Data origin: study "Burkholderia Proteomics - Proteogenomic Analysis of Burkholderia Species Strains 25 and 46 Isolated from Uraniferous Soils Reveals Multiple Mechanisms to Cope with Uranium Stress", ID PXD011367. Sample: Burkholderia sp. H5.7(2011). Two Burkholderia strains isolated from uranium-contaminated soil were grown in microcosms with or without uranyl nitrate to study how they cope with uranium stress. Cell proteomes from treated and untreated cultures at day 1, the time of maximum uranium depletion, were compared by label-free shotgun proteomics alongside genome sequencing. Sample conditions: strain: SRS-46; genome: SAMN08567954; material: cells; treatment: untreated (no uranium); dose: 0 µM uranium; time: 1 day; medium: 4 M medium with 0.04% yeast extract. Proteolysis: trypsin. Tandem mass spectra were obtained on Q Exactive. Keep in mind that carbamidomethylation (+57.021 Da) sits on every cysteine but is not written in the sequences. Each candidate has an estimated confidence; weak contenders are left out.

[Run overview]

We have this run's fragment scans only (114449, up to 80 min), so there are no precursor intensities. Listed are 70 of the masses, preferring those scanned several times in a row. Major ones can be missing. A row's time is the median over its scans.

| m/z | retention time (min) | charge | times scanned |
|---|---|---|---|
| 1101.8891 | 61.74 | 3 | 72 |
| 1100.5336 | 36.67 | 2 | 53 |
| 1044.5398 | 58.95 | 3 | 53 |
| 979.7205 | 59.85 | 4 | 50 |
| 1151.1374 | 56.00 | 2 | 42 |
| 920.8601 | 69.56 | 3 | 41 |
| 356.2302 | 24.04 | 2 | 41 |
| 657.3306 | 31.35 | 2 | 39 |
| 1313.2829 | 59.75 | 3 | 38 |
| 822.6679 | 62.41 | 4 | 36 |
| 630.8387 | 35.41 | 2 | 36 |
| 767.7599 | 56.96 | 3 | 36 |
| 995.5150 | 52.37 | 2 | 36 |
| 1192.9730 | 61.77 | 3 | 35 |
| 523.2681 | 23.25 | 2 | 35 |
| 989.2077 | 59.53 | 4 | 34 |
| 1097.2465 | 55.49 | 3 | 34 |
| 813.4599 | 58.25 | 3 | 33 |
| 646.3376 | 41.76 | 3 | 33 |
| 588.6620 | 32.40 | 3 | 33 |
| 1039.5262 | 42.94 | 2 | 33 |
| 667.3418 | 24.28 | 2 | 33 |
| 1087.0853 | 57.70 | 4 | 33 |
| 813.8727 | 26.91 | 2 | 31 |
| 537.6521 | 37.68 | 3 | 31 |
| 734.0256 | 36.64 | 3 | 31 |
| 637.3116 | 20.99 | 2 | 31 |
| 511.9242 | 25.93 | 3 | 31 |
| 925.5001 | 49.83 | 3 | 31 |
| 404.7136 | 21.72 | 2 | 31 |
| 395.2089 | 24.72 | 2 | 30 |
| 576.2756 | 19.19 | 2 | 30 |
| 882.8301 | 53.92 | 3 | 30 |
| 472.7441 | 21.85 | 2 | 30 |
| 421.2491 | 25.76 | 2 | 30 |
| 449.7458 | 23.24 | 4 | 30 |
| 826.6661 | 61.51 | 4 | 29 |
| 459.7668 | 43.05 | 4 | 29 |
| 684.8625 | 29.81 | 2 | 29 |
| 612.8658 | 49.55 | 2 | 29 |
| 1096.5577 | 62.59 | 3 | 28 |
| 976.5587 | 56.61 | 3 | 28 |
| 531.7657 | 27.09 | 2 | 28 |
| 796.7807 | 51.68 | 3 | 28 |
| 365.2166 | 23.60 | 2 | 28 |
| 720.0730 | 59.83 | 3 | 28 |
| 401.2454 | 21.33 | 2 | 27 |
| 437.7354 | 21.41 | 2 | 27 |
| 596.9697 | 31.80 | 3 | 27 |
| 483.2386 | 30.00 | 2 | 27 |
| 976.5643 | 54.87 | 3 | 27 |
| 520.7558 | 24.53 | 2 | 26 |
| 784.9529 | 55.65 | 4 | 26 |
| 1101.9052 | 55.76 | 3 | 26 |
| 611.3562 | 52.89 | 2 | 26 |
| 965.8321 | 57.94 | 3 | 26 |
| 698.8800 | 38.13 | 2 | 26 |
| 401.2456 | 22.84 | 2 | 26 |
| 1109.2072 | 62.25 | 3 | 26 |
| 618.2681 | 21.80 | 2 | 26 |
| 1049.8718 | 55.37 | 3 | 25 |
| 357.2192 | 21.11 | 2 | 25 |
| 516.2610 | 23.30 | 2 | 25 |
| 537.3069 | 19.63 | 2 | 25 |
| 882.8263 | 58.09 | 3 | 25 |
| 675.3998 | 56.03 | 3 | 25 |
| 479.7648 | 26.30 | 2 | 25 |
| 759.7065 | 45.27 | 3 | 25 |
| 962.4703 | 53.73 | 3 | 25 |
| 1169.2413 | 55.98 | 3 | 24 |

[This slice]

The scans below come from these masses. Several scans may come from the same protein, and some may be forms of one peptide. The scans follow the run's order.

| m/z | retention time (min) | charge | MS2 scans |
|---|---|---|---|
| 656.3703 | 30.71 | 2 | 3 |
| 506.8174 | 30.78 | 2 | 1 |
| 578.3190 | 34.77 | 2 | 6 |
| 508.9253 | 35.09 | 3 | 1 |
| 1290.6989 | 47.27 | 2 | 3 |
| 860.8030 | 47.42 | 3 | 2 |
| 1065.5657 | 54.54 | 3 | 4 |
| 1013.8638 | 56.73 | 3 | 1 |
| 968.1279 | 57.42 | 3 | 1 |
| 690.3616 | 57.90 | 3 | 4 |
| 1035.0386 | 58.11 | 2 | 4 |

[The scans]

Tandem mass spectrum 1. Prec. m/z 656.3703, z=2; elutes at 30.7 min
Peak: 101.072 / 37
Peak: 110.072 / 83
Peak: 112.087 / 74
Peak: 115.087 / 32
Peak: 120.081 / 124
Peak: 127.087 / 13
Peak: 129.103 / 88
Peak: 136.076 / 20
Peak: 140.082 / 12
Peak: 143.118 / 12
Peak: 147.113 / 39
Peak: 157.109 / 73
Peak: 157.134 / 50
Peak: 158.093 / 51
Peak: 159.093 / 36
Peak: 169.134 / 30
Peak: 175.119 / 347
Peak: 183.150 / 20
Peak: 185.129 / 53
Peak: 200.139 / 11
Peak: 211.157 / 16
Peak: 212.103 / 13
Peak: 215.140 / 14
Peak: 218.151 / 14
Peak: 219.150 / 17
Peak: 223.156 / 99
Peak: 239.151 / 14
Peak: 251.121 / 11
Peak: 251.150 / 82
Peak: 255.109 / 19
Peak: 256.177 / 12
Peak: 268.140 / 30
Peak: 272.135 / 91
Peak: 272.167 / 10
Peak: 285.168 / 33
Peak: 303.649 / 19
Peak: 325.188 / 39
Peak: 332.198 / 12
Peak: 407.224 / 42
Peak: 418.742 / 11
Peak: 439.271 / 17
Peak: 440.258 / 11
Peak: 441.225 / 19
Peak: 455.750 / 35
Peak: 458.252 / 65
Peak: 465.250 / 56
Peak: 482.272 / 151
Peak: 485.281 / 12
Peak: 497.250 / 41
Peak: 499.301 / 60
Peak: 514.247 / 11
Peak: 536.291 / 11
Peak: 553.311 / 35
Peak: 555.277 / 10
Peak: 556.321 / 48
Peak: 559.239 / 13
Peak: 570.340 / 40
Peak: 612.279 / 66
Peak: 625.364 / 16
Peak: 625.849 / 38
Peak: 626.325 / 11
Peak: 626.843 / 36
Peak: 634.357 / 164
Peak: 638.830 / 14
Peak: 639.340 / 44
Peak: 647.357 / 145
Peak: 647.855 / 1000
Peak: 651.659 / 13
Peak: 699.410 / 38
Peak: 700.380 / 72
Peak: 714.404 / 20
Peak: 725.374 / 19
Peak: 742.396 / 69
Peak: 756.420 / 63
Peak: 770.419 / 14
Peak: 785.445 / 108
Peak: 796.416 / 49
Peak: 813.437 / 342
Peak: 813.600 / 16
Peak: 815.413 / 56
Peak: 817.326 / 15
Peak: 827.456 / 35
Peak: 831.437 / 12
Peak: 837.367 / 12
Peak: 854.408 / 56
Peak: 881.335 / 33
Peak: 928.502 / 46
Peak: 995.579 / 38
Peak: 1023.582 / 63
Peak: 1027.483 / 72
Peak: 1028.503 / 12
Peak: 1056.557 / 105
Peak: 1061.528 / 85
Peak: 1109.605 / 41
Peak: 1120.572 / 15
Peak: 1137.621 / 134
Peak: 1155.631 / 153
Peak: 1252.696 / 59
Ion assignments: 647.86 is prec-NH3++, 175.12 is y1, 813.44 is b8, 1155.63 is y11, 482.27 is y4-NH3, 647.36 is prec-H2O++, 1137.62 is b11, 785.45 is a8, 1056.56 is y10, 272.14 is y2-NH3, 112.09 is imm R-NH3, 157.11 is y1-H2O, 742.40 is b7, 1023.58 is b10, 756.42 is y6, 499.30 is y4, 158.09 is y1-NH3, 796.42 is b8-NH3, 556.32 is b6, 928.50 is y8, 407.22 is b8++, 570.34 is y5, 325.19 is int. PLN, 995.58 is a10, 159.09 is imm W, 553.31 is y5-NH3, 455.75 is b9++, 827.46 is y7, 714.40 is a7, 725.37 is b7-NH3, 239.15 is b2-NH3, 485.28 is b5, 256.18 is b2
Candidate sequences:
- RVGATAWAPLNR (confidence 0.99)
Source protein: Uncharacterized protein (WI38_02900, A0A102LMR6, Burkholderia ubonensis)

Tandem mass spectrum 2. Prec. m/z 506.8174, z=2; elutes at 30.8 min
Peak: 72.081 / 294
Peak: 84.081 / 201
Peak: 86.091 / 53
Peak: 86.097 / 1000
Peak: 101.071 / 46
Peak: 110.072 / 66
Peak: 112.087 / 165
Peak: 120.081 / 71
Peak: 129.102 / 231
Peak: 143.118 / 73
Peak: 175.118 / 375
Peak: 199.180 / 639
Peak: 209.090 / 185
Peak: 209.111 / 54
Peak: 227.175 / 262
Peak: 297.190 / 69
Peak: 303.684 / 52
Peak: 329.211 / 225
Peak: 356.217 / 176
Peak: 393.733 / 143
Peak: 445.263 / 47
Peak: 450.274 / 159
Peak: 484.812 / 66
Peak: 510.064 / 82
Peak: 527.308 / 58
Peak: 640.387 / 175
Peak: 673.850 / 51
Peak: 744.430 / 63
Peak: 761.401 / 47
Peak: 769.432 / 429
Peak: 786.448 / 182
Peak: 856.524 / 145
Ion assignments: 86.10 is imm L/I, 199.18 is a2, 769.43 is y6-NH3, 175.12 is y1, 72.08 is imm V, 227.18 is b2, 329.21 is y5++, 356.22 is b3, 640.39 is y5-NH3, 112.09 is imm R-NH3, 450.27 is y7++, 393.73 is y6++, 527.31 is y4-NH3, 445.26 is y3
Candidate sequences:
- LIELVNRR (confidence 0.95)
Source protein: Uncharacterized protein (WI38_02900, A0A102LMR6, Burkholderia ubonensis)

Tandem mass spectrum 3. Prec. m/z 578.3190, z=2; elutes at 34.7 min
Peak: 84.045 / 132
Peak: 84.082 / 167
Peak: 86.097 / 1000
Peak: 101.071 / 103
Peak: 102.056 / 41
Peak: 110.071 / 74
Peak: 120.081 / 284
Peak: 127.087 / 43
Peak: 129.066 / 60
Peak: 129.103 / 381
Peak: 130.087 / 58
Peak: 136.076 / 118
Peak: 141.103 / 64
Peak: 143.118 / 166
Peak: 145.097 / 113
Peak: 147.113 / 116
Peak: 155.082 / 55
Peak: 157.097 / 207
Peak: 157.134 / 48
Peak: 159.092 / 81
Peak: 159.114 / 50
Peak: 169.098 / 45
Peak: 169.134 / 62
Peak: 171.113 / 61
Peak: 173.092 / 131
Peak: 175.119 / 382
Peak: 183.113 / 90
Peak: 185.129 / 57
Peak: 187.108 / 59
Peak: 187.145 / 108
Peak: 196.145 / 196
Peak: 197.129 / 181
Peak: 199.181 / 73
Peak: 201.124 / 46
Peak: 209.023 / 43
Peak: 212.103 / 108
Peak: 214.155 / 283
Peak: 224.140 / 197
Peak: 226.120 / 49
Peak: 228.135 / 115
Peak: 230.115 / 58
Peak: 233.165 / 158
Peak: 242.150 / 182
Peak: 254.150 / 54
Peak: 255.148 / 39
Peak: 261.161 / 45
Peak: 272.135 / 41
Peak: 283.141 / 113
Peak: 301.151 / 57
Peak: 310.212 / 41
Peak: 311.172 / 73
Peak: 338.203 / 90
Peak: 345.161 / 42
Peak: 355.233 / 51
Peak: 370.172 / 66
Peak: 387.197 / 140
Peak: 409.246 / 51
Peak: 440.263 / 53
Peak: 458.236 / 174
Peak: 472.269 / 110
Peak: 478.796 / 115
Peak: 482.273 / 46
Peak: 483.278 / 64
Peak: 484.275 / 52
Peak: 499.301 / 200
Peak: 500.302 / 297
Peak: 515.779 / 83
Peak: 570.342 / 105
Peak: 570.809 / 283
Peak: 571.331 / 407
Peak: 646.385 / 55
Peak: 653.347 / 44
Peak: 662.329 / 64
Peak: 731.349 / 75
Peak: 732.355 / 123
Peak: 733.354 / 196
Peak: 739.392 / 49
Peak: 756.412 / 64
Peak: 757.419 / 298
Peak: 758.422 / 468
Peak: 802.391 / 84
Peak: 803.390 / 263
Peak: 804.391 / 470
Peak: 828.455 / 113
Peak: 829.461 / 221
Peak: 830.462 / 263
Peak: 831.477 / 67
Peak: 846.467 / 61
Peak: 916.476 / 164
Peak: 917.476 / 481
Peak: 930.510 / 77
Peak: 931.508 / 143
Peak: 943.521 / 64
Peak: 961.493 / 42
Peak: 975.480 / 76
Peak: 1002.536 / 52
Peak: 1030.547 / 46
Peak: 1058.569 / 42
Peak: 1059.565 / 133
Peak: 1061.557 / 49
Compared with scan 1, the neutral mass is about 156.10 Da lighter. Recurring here: scan 1's y1, y4, y5 and y6.
Ion assignments: 86.10 is imm L/I, 175.12 is y1, 129.10 is a2, 157.10 is b2, 499.30 is y4, 228.14 is b3, 212.10 is int. GAT-H2O, 570.34 is y5, 159.09 is imm W, 311.17 is b4-H2O, 756.41 is y6, 230.12 is int. GAT, 301.15 is int. GATA, 739.39 is y6-NH3, 482.27 is y4-NH3, 272.14 is y2-NH3
Candidate sequences:
- VGATAWAPLNR (confidence 0.99)
Source protein: Uncharacterized protein (WI38_02900, A0A102LMR6, Burkholderia ubonensis)
Probable second peptide in the scan: QLIACLAPDR (2+), giving 242.15 is b2, 355.23 is b3, 387.20 is y3, 458.24 is y4, 731.35 is y6, 802.39 is y7

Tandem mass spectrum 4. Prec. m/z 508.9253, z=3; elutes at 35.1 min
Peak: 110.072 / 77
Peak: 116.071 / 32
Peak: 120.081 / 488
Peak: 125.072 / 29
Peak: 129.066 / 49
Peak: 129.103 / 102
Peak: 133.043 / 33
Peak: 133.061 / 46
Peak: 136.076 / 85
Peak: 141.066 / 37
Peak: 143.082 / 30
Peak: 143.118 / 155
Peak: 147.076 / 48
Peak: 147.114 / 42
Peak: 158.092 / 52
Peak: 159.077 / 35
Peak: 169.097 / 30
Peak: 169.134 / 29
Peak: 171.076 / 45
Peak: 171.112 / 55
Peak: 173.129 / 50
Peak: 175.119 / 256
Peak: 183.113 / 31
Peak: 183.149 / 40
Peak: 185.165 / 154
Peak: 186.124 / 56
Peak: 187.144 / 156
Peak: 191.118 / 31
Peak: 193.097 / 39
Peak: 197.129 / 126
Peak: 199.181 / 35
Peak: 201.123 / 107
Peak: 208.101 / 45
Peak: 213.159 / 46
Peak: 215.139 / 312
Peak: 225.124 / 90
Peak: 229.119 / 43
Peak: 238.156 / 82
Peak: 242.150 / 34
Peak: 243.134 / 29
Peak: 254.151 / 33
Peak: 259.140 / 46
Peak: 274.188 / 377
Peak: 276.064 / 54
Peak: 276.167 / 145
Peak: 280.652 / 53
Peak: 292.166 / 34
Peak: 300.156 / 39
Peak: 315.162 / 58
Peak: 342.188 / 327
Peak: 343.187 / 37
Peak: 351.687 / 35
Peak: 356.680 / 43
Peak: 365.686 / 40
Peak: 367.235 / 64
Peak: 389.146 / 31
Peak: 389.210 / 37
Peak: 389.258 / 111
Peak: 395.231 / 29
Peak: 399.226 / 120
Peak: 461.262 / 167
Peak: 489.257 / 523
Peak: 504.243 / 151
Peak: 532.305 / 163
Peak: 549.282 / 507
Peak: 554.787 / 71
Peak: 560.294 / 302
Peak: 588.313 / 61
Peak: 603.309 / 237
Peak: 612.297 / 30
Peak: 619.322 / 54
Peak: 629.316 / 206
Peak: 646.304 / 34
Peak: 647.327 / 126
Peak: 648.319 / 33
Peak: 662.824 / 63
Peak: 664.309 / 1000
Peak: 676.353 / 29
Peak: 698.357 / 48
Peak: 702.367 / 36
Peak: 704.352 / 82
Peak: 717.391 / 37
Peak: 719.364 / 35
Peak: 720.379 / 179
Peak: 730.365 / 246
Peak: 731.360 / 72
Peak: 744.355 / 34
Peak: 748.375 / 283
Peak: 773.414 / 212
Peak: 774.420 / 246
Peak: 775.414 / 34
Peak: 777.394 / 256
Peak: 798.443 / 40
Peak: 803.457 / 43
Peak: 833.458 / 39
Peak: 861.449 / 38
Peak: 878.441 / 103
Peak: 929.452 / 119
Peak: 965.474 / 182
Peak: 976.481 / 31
Ion assignments: 664.31 is y5, 489.26 is b4, 549.28 is y4, 120.08 is imm F, 342.19 is b3, 215.14 is int. TI, 560.29 is b5, 748.38 is b7, 175.12 is y1, 777.39 is y6, 730.37 is b7-H2O, 629.32 is b6-H2O, 965.47 is y8, 720.38 is a7, 461.26 is a4, 187.14 is int. TI-CO, 276.17 is y2, 647.33 is b6, 197.13 is int. TI-H2O, 201.12 is int. ID-CO, 878.44 is y7, 315.16 is b6-H2O++, 186.12 is y3-H2O++, 276.06 is int. DC, 280.65 is b5++, 158.09 is y1-NH3, 259.14 is y2-NH3, 229.12 is int. ID, 365.69 is b7-H2O++, 141.07 is int. AS-H2O, 159.08 is int. AS, 646.30 is y5-H2O, 133.04 is imm C(cam), 976.48 is b9, 389.15 is int. IDC
Candidate sequences:
- RGQFASTIDCLTR (confidence 0.99)
Source protein: Uncharacterized protein (WI38_02900, A0A102LMR6, Burkholderia ubonensis)

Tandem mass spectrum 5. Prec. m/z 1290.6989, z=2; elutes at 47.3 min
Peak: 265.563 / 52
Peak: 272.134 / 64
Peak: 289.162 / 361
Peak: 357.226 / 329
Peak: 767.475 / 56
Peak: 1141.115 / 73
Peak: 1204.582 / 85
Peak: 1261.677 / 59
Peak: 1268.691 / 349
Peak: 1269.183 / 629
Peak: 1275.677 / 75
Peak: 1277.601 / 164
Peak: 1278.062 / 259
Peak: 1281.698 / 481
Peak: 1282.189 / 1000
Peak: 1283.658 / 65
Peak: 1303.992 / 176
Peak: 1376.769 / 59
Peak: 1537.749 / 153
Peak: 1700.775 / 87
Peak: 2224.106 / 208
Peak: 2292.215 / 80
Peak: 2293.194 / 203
Ion assignments: 1282.19 is prec-NH3++, 1281.70 is prec-H2O++, 289.16 is y2, 357.23 is b3, 1537.75 is y14, 1204.58 is y11, 2292.22 is b21, 272.13 is y2-NH3, 1376.77 is b12, 767.48 is b7
Candidate sequences:
- ISRPTVLLYGLYGSTQLSRADNR (confidence 0.60)
Source protein: Uncharacterized protein (WI38_02900, A0A102LMR6, Burkholderia ubonensis), if the peptide is right

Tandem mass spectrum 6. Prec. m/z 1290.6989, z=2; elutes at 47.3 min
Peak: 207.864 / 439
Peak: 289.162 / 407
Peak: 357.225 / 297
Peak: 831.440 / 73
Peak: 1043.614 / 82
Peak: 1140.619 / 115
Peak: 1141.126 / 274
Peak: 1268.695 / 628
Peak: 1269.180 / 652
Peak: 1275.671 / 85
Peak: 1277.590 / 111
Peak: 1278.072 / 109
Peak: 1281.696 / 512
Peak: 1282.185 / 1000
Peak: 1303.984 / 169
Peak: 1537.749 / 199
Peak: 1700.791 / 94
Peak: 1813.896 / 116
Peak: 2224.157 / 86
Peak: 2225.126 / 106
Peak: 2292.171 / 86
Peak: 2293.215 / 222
Ion assignments: 1282.19 is prec-NH3++, 1281.70 is prec-H2O++, 289.16 is y2, 357.23 is b3, 1537.75 is y14, 1813.90 is y16, 1700.79 is y15, 2224.16 is y20, 1043.61 is b9, 831.44 is y7
Candidate sequences:
- ISRPTVLLYGLYGSTQLSRADNR (confidence 0.60)
Source protein: Uncharacterized protein (WI38_02900, A0A102LMR6, Burkholderia ubonensis), if the peptide is right

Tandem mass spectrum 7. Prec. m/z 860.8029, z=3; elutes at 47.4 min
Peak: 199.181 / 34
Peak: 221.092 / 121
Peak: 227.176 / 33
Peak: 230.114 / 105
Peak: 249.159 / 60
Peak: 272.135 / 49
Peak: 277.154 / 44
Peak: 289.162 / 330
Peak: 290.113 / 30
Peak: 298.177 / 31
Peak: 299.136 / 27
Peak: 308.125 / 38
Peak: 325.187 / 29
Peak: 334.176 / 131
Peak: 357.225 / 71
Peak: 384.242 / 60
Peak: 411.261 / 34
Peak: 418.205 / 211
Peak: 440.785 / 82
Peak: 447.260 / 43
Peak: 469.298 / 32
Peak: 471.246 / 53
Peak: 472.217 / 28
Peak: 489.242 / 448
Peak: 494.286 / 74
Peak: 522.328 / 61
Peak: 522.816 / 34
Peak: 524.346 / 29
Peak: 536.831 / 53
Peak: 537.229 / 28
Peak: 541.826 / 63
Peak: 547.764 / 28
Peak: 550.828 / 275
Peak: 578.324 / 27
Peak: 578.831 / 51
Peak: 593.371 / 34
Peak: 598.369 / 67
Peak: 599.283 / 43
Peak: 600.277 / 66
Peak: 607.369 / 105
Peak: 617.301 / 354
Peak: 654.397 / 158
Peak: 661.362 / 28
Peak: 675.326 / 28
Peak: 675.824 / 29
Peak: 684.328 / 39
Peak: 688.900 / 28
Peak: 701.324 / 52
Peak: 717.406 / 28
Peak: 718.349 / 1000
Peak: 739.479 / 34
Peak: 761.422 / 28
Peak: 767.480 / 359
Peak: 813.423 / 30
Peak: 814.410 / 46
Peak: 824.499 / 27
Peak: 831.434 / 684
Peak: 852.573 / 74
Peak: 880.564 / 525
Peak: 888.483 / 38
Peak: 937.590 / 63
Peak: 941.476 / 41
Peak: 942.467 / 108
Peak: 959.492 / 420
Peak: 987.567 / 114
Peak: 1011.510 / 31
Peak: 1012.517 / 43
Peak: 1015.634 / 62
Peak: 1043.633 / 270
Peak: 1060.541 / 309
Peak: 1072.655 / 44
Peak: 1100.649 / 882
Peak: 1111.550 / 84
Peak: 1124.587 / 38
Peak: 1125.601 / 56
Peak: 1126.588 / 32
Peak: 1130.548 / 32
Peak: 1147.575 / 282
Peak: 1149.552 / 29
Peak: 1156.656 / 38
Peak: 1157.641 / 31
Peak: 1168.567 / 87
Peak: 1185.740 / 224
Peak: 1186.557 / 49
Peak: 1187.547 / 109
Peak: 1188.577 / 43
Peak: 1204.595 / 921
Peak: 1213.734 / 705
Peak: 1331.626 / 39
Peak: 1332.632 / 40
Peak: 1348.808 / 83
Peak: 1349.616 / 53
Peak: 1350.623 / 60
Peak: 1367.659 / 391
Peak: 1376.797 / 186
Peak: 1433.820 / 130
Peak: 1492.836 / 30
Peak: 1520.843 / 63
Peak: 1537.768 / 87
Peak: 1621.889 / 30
Ion assignments: 718.35 is y6, 1204.60 is y11, 1100.65 is b10, 1213.73 is b11, 831.43 is y7, 880.56 is b8, 959.49 is y8, 1367.66 is y12, 767.48 is b7, 289.16 is y2, 1060.54 is y9, 1147.58 is y10, 550.83 is b10++, 1043.63 is b9, 1185.74 is a11, 1376.80 is b12, 654.40 is b6, 334.18 is int. LYG, 1433.82 is b13, 221.09 is int. YG, 942.47 is y8-NH3, 607.37 is b11++, 230.11 is int. TQ, 1537.77 is y14, 440.79 is b8++, 357.23 is b3, 598.37 is b11-H2O++, 1520.84 is b14, 541.83 is b10-H2O++, 1015.63 is a9, 384.24 is b7++, 249.16 is int. LY-CO, 1350.62 is y12-NH3, 471.25 is y8-H2O++, 701.32 is y6-NH3, 272.14 is y2-NH3, 814.41 is y7-NH3, 277.15 is int. LY, 1072.66 is a10, 447.26 is int. LLYG, 941.48 is y8-H2O, 684.33 is y12++, 308.13 is int. YGS, 411.26 is int. PTVL, 199.18 is int. LL-CO, 739.48 is a7, 227.18 is int. LL, 1130.55 is y10-NH3, 298.18 is int. PTV, 1621.89 is b15, 813.42 is y7-H2O, 290.11 is int. YGS-H2O, 524.35 is int. PTVLL, 675.82 is y12-NH3++, 688.90 is b12++, 717.41 is b13++, 675.33 is y12-H2O++
Candidate sequences:
- ISRPTVLLYGLYGSTQLSRADNR (confidence 0.99)
Source protein: Uncharacterized protein (WI38_02900, A0A102LMR6, Burkholderia ubonensis)

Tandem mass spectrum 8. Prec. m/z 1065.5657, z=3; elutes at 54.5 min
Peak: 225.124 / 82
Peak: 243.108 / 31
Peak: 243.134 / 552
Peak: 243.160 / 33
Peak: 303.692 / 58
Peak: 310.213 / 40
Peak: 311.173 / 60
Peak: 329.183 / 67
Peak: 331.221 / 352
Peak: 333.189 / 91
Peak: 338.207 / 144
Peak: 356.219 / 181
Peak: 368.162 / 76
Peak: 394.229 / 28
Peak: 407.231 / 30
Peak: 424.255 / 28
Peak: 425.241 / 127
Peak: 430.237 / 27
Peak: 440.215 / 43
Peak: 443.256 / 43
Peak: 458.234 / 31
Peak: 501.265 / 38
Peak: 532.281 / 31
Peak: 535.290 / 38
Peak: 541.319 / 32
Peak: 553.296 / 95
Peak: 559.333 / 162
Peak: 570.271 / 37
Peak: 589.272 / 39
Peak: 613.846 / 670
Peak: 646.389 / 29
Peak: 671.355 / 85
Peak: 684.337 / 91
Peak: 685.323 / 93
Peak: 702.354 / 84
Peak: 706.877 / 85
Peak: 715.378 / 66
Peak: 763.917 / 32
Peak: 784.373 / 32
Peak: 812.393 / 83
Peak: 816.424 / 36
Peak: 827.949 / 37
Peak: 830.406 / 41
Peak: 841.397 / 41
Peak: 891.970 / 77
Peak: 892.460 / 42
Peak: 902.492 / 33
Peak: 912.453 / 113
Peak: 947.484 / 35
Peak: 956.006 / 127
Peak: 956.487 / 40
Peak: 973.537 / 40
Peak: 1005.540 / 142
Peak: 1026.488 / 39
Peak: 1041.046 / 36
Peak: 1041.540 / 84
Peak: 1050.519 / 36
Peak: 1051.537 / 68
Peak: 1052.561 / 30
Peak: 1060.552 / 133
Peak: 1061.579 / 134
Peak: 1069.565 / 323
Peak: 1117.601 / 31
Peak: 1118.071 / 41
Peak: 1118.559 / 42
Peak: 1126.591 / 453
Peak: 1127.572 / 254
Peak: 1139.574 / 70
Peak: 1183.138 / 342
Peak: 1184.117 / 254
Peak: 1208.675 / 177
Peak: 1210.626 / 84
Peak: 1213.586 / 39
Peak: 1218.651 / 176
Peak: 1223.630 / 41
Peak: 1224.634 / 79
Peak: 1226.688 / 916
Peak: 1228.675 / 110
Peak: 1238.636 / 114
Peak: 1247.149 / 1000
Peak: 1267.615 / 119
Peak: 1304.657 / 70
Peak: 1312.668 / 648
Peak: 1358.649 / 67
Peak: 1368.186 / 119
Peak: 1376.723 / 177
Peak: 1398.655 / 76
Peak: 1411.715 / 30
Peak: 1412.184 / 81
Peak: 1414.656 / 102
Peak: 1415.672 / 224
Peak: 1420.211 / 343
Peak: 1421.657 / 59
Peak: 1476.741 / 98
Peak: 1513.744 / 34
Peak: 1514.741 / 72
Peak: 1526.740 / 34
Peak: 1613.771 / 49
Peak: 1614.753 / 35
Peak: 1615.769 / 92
Ion assignments: 1247.15 is y24++, 1226.69 is y11, 613.85 is y11++, 1312.67 is y25++, 243.13 is b2, 1126.59 is y21++, 331.22 is y2, 1420.21 is y27++, 1183.14 is y22++, 1069.57 is y20++, 356.22 is b3, 1208.68 is y11-H2O, 1376.72 is y26++, 1218.65 is y23++, 559.33 is y4, 338.21 is b3-H2O, 1005.54 is y18++, 1060.55 is y20-H2O++, 425.24 is b4-H2O, 956.01 is y17++, 1368.19 is y26-NH3++, 1267.62 is b13-NH3, 1238.64 is y24-NH3++, 1476.74 is y28++, 553.30 is b5-H2O, 685.32 is b6-NH3, 684.34 is b6-H2O, 706.88 is y13++, 671.36 is y12++, 1041.54 is y19++ iso1, 702.35 is b6, 812.39 is b8-H2O, 225.12 is b2-H2O, 891.97 is y16++, 329.18 is int. LSQ, 311.17 is int. LSQ-H2O, 443.26 is b4, 830.41 is b8, 1118.07 is y21-NH3++, 1041.05 is y19++, 947.48 is y17-NH3++, 541.32 is y4-H2O, 243.11 is int. NGA, 1117.60 is y21-H2O++, 1411.72 is y27-NH3++, 394.23 is y6++
Candidate sequences:
- ELLSQMGALNGAVQEQLADPASAILDIDRR (confidence 0.99)
Source protein: Aspartate-semialdehyde dehydrogenase (asd, A0A124R672, Burkholderia ubonensis)

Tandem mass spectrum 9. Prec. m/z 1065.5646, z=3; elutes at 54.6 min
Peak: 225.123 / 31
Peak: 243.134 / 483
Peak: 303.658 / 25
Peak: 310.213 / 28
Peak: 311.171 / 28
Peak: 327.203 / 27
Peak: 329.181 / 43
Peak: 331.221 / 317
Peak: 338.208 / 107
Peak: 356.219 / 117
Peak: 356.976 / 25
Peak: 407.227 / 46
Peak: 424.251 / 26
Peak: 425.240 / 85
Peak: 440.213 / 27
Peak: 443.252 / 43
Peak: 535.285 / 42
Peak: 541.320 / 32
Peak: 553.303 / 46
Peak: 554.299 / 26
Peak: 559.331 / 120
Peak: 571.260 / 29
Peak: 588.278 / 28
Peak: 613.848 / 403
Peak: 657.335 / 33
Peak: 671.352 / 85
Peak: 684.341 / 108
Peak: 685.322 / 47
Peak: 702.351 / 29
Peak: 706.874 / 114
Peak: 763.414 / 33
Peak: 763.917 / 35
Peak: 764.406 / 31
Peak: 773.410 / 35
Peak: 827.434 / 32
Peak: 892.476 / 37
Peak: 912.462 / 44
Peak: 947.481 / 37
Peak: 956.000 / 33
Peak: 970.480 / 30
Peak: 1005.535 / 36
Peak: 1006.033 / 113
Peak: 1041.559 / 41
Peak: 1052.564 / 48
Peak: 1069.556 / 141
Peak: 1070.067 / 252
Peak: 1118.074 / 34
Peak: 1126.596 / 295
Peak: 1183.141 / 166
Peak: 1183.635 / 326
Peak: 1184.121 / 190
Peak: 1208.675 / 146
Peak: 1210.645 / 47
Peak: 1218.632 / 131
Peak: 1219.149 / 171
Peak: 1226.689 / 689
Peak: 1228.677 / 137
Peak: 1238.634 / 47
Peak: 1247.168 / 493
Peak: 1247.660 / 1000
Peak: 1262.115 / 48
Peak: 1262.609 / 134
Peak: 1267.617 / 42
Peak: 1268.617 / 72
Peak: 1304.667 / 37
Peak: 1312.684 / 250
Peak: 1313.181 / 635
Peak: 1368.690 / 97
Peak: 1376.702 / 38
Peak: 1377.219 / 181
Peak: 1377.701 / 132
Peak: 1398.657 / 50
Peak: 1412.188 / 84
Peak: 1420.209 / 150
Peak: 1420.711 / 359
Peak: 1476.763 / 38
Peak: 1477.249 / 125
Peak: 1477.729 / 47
The same precursor as scan 8 and at about the same time. Shared peaks include scan 8's y21++, y22++, y23++, y24++, y25++, y26++, y27++ and y28++.
Ion assignments: 1247.66 is y24++ iso1, 1226.69 is y11, 1313.18 is y25++ iso1, 1247.17 is y24++, 243.13 is b2, 613.85 is y11++, 1420.71 is y27++ iso1, 1183.64 is y22++ iso1, 331.22 is y2, 1126.60 is y21++, 1312.68 is y25++, 1183.14 is y22++, 1420.21 is y27++, 1208.68 is y11-H2O, 1069.56 is y20++, 1218.63 is y23++, 559.33 is y4, 356.22 is b3, 706.87 is y13++, 684.34 is b6-H2O, 338.21 is b3-H2O, 671.35 is y12++, 425.24 is b4-H2O, 1238.63 is y24-NH3++, 685.32 is b6-NH3, 553.30 is b5-H2O, 329.18 is int. LSQ, 443.25 is b4, 1267.62 is b13-NH3, 1041.56 is y9-NH3, 1476.76 is y28++, 1376.70 is y26++, 947.48 is y17-NH3++, 1005.54 is y18++, 763.92 is y14++ iso1, 1118.07 is y21-NH3++, 763.41 is y14++, 956.00 is y17++, 657.34 is y5-NH3, 827.43 is y15++, 541.32 is y4-H2O, 225.12 is b2-H2O, 702.35 is b6, 311.17 is int. LSQ-H2O
Candidate sequences:
- ELLSQMGALNGAVQEQLADPASAILDIDRR (confidence 0.99)
Source protein: Aspartate-semialdehyde dehydrogenase (asd, A0A124R672, Burkholderia ubonensis)

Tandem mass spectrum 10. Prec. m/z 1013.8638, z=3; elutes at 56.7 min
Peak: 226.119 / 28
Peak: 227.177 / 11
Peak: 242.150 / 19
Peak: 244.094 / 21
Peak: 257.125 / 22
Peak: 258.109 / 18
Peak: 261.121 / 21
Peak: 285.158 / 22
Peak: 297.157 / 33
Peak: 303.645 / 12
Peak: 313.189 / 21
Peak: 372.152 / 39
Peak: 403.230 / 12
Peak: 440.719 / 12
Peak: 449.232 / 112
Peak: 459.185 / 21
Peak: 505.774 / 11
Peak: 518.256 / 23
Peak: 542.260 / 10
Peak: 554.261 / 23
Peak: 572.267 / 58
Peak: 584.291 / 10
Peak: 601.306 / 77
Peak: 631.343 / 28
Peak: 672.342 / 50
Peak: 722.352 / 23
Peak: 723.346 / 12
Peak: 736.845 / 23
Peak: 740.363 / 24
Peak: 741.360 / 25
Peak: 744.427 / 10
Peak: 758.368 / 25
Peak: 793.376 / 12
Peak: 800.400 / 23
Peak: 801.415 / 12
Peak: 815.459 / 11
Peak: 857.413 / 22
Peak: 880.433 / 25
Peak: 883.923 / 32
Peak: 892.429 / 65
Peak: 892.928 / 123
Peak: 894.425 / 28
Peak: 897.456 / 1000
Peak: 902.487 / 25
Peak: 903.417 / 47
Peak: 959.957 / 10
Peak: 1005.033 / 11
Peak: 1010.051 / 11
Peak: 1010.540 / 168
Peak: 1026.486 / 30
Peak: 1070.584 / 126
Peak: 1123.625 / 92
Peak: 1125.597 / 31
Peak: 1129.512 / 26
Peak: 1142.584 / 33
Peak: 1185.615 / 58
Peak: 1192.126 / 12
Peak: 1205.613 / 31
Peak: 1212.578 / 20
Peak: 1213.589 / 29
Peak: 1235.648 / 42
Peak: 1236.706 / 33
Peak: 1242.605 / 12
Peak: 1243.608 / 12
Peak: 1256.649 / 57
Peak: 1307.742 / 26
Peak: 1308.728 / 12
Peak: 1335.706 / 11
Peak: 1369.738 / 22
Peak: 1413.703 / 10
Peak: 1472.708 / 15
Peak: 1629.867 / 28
Ion assignments: 1070.58 is y10, 1185.62 is y11, 1256.65 is y12, 631.34 is y5, 741.36 is b7-H2O, 902.49 is y8, 518.26 is y4, 1369.74 is y13, 403.23 is y3, 815.46 is y7, 1413.70 is b14, 744.43 is y6
Candidate sequences:
- ELLSQMGALN[Deamidated]GAVQEQLADPASAILDIDR (confidence 0.50)
- ELLSQMGALNGAVQEQLADPASAILDIDR selected as M+1 (confidence 0.35)
The extra dalton could be deamidation or an isotope peak.
Source protein: Aspartate-semialdehyde dehydrogenase (asd, A0A124R672, Burkholderia ubonensis)

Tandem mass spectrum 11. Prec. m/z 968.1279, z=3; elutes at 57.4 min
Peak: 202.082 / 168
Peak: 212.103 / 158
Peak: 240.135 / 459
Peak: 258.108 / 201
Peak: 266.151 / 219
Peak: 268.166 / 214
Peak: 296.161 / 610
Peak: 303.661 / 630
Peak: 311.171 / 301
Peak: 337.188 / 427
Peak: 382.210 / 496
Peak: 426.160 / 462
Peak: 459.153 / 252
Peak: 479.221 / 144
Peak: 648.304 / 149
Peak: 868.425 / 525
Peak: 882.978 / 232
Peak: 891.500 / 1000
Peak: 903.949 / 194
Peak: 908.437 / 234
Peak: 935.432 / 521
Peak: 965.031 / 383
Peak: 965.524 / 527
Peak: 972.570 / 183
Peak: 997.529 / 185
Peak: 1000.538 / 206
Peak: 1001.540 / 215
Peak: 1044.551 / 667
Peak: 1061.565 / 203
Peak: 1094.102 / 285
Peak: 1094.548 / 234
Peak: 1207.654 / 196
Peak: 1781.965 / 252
Ion assignments: nothing assigned
Candidate sequences: no peptide assigned

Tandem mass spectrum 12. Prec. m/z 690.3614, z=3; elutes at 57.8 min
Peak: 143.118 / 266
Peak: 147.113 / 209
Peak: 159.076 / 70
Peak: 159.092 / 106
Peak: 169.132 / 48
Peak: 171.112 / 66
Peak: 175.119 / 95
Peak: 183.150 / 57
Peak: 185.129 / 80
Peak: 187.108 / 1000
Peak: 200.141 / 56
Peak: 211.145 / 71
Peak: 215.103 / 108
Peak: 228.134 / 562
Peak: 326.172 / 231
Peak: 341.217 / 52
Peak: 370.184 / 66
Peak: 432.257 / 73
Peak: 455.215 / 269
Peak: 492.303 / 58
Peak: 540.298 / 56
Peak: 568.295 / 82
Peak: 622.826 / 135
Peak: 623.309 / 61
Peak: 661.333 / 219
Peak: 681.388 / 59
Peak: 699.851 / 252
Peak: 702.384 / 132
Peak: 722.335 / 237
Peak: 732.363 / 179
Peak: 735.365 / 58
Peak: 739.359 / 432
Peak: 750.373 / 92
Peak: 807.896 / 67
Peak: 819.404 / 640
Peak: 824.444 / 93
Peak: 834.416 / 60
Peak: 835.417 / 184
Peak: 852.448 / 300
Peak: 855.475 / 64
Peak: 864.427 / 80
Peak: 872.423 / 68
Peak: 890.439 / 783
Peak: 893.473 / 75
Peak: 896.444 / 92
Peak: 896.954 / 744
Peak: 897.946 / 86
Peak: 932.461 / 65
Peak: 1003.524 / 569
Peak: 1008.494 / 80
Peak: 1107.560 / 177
Ion assignments: 187.11 is a2, 890.44 is y8, 819.40 is y7, 1003.52 is y9, 228.13 is int. IN, 455.22 is int. PLDE, 143.12 is int. GI-CO, 326.17 is int. PLD, 661.33 is y5, 147.11 is y1, 732.36 is y6, 215.10 is b2, 159.09 is imm W, 896.44 is b8, 568.30 is int. PLDEI, 185.13 is int. LA, 432.26 is y3, 211.15 is int. PL, 159.08 is int. AS, 872.42 is y8-H2O, 171.11 is int. GI, 183.15 is int. PL-CO, 200.14 is int. IN-CO
Candidate sequences:
- DVPLDEINGILASANDWVK (confidence 0.99)
Source protein: Aspartate-semialdehyde dehydrogenase (asd, A0A124R672, Burkholderia ubonensis)

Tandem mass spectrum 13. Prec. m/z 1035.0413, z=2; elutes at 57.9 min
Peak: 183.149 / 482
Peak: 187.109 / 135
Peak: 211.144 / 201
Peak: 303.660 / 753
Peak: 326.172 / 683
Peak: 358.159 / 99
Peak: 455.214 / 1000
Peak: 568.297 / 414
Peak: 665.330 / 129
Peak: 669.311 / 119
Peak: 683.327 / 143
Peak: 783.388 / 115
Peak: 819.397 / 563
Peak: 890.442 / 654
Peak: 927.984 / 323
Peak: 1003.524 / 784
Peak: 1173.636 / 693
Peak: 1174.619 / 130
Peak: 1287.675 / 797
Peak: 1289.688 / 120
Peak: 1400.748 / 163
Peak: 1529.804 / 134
Same neutral mass as scan 12, in a different charge state and at about the same time. Shared peaks include that scan's y7, y8 and y9.
Ion assignments: 455.21 is int. PLDE, 1287.68 is y12, 1003.52 is y9, 1173.64 is y11, 326.17 is int. PLD, 890.44 is y8, 819.40 is y7, 183.15 is int. PL-CO, 568.30 is int. PLDEI, 927.98 is y17++, 211.14 is int. PL, 1400.75 is y13, 187.11 is a2, 1529.80 is y14, 669.31 is b6
Candidate sequences:
- DVPLDEINGILASANDWVK (confidence 0.90)
Source protein: Aspartate-semialdehyde dehydrogenase (asd, A0A124R672, Burkholderia ubonensis)

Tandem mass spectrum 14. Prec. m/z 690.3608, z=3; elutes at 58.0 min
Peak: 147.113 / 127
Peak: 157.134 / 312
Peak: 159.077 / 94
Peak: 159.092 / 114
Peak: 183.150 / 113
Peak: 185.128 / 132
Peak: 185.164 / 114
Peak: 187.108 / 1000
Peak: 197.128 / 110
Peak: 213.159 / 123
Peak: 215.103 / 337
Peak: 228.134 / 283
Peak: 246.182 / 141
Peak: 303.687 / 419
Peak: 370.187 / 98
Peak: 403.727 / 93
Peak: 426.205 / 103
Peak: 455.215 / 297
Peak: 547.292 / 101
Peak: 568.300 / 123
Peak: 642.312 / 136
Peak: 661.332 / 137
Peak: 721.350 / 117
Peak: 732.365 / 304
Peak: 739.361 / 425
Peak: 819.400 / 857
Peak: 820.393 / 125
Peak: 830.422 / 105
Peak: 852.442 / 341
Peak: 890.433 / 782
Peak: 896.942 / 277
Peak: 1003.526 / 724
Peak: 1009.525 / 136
Same precursor as scan 12 and at about the same time. Recurring here: that scan's b2, y1, y5, y6, y7, y8 and y9.
Ion assignments: 187.11 is a2, 819.40 is y7, 890.43 is y8, 1003.53 is y9, 215.10 is b2, 157.13 is int. LA-CO, 732.37 is y6, 455.22 is int. PLDE, 228.13 is int. IN, 246.18 is y2, 661.33 is y5, 185.13 is int. LA, 147.11 is y1, 568.30 is int. PLDEI, 159.09 is imm W, 197.13 is int. VP, 547.29 is y4, 159.08 is int. AS
Candidate sequences:
- DVPLDEINGILASANDWVK (confidence 0.99)
Source protein: Aspartate-semialdehyde dehydrogenase (asd, A0A124R672, Burkholderia ubonensis)

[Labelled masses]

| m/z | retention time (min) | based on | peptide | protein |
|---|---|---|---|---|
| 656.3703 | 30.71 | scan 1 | RVGATAWAPLNR | Uncharacterized protein (A0A102LMR6) |
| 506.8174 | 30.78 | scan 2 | LIELVNRR | Uncharacterized protein (A0A102LMR6) |
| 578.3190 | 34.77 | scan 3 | VGATAWAPLNR | Uncharacterized protein (A0A102LMR6) |
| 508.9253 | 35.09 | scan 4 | RGQFASTIDCLTR | Uncharacterized protein (A0A102LMR6) |
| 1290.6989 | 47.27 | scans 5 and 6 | ISRPTVLLYGLYGSTQLSRADNR (uncertain) | Uncharacterized protein (A0A102LMR6), if the peptide is right |
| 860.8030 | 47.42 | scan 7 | ISRPTVLLYGLYGSTQLSRADNR | Uncharacterized protein (A0A102LMR6) |
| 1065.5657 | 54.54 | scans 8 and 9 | ELLSQMGALNGAVQEQLADPASAILDIDRR | asd |
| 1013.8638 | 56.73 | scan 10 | ELLSQMGALN[Deamidated]GAVQEQLADPASAILDIDR (uncertain) | asd |
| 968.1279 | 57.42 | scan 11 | unknown | - |
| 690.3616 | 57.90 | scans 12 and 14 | DVPLDEINGILASANDWVK | asd |
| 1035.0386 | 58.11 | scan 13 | DVPLDEINGILASANDWVK | asd |

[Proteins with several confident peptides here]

- Scans 1, 2, 3, 4 and 7: 5 peptides of Uncharacterized protein (WI38_02900, A0A102LMR6, Burkholderia ubonensis). These scans cover residues 302-313 and 357-399 of its 652 residues. Scans 5 and 6 may belong here too.
- Scans 8, 9, 10, 12, 13 and 14: 3 peptides of Aspartate-semialdehyde dehydrogenase (asd, A0A124R672, Burkholderia ubonensis). These scans cover residues 173-202 and 289-307 of its 375 residues.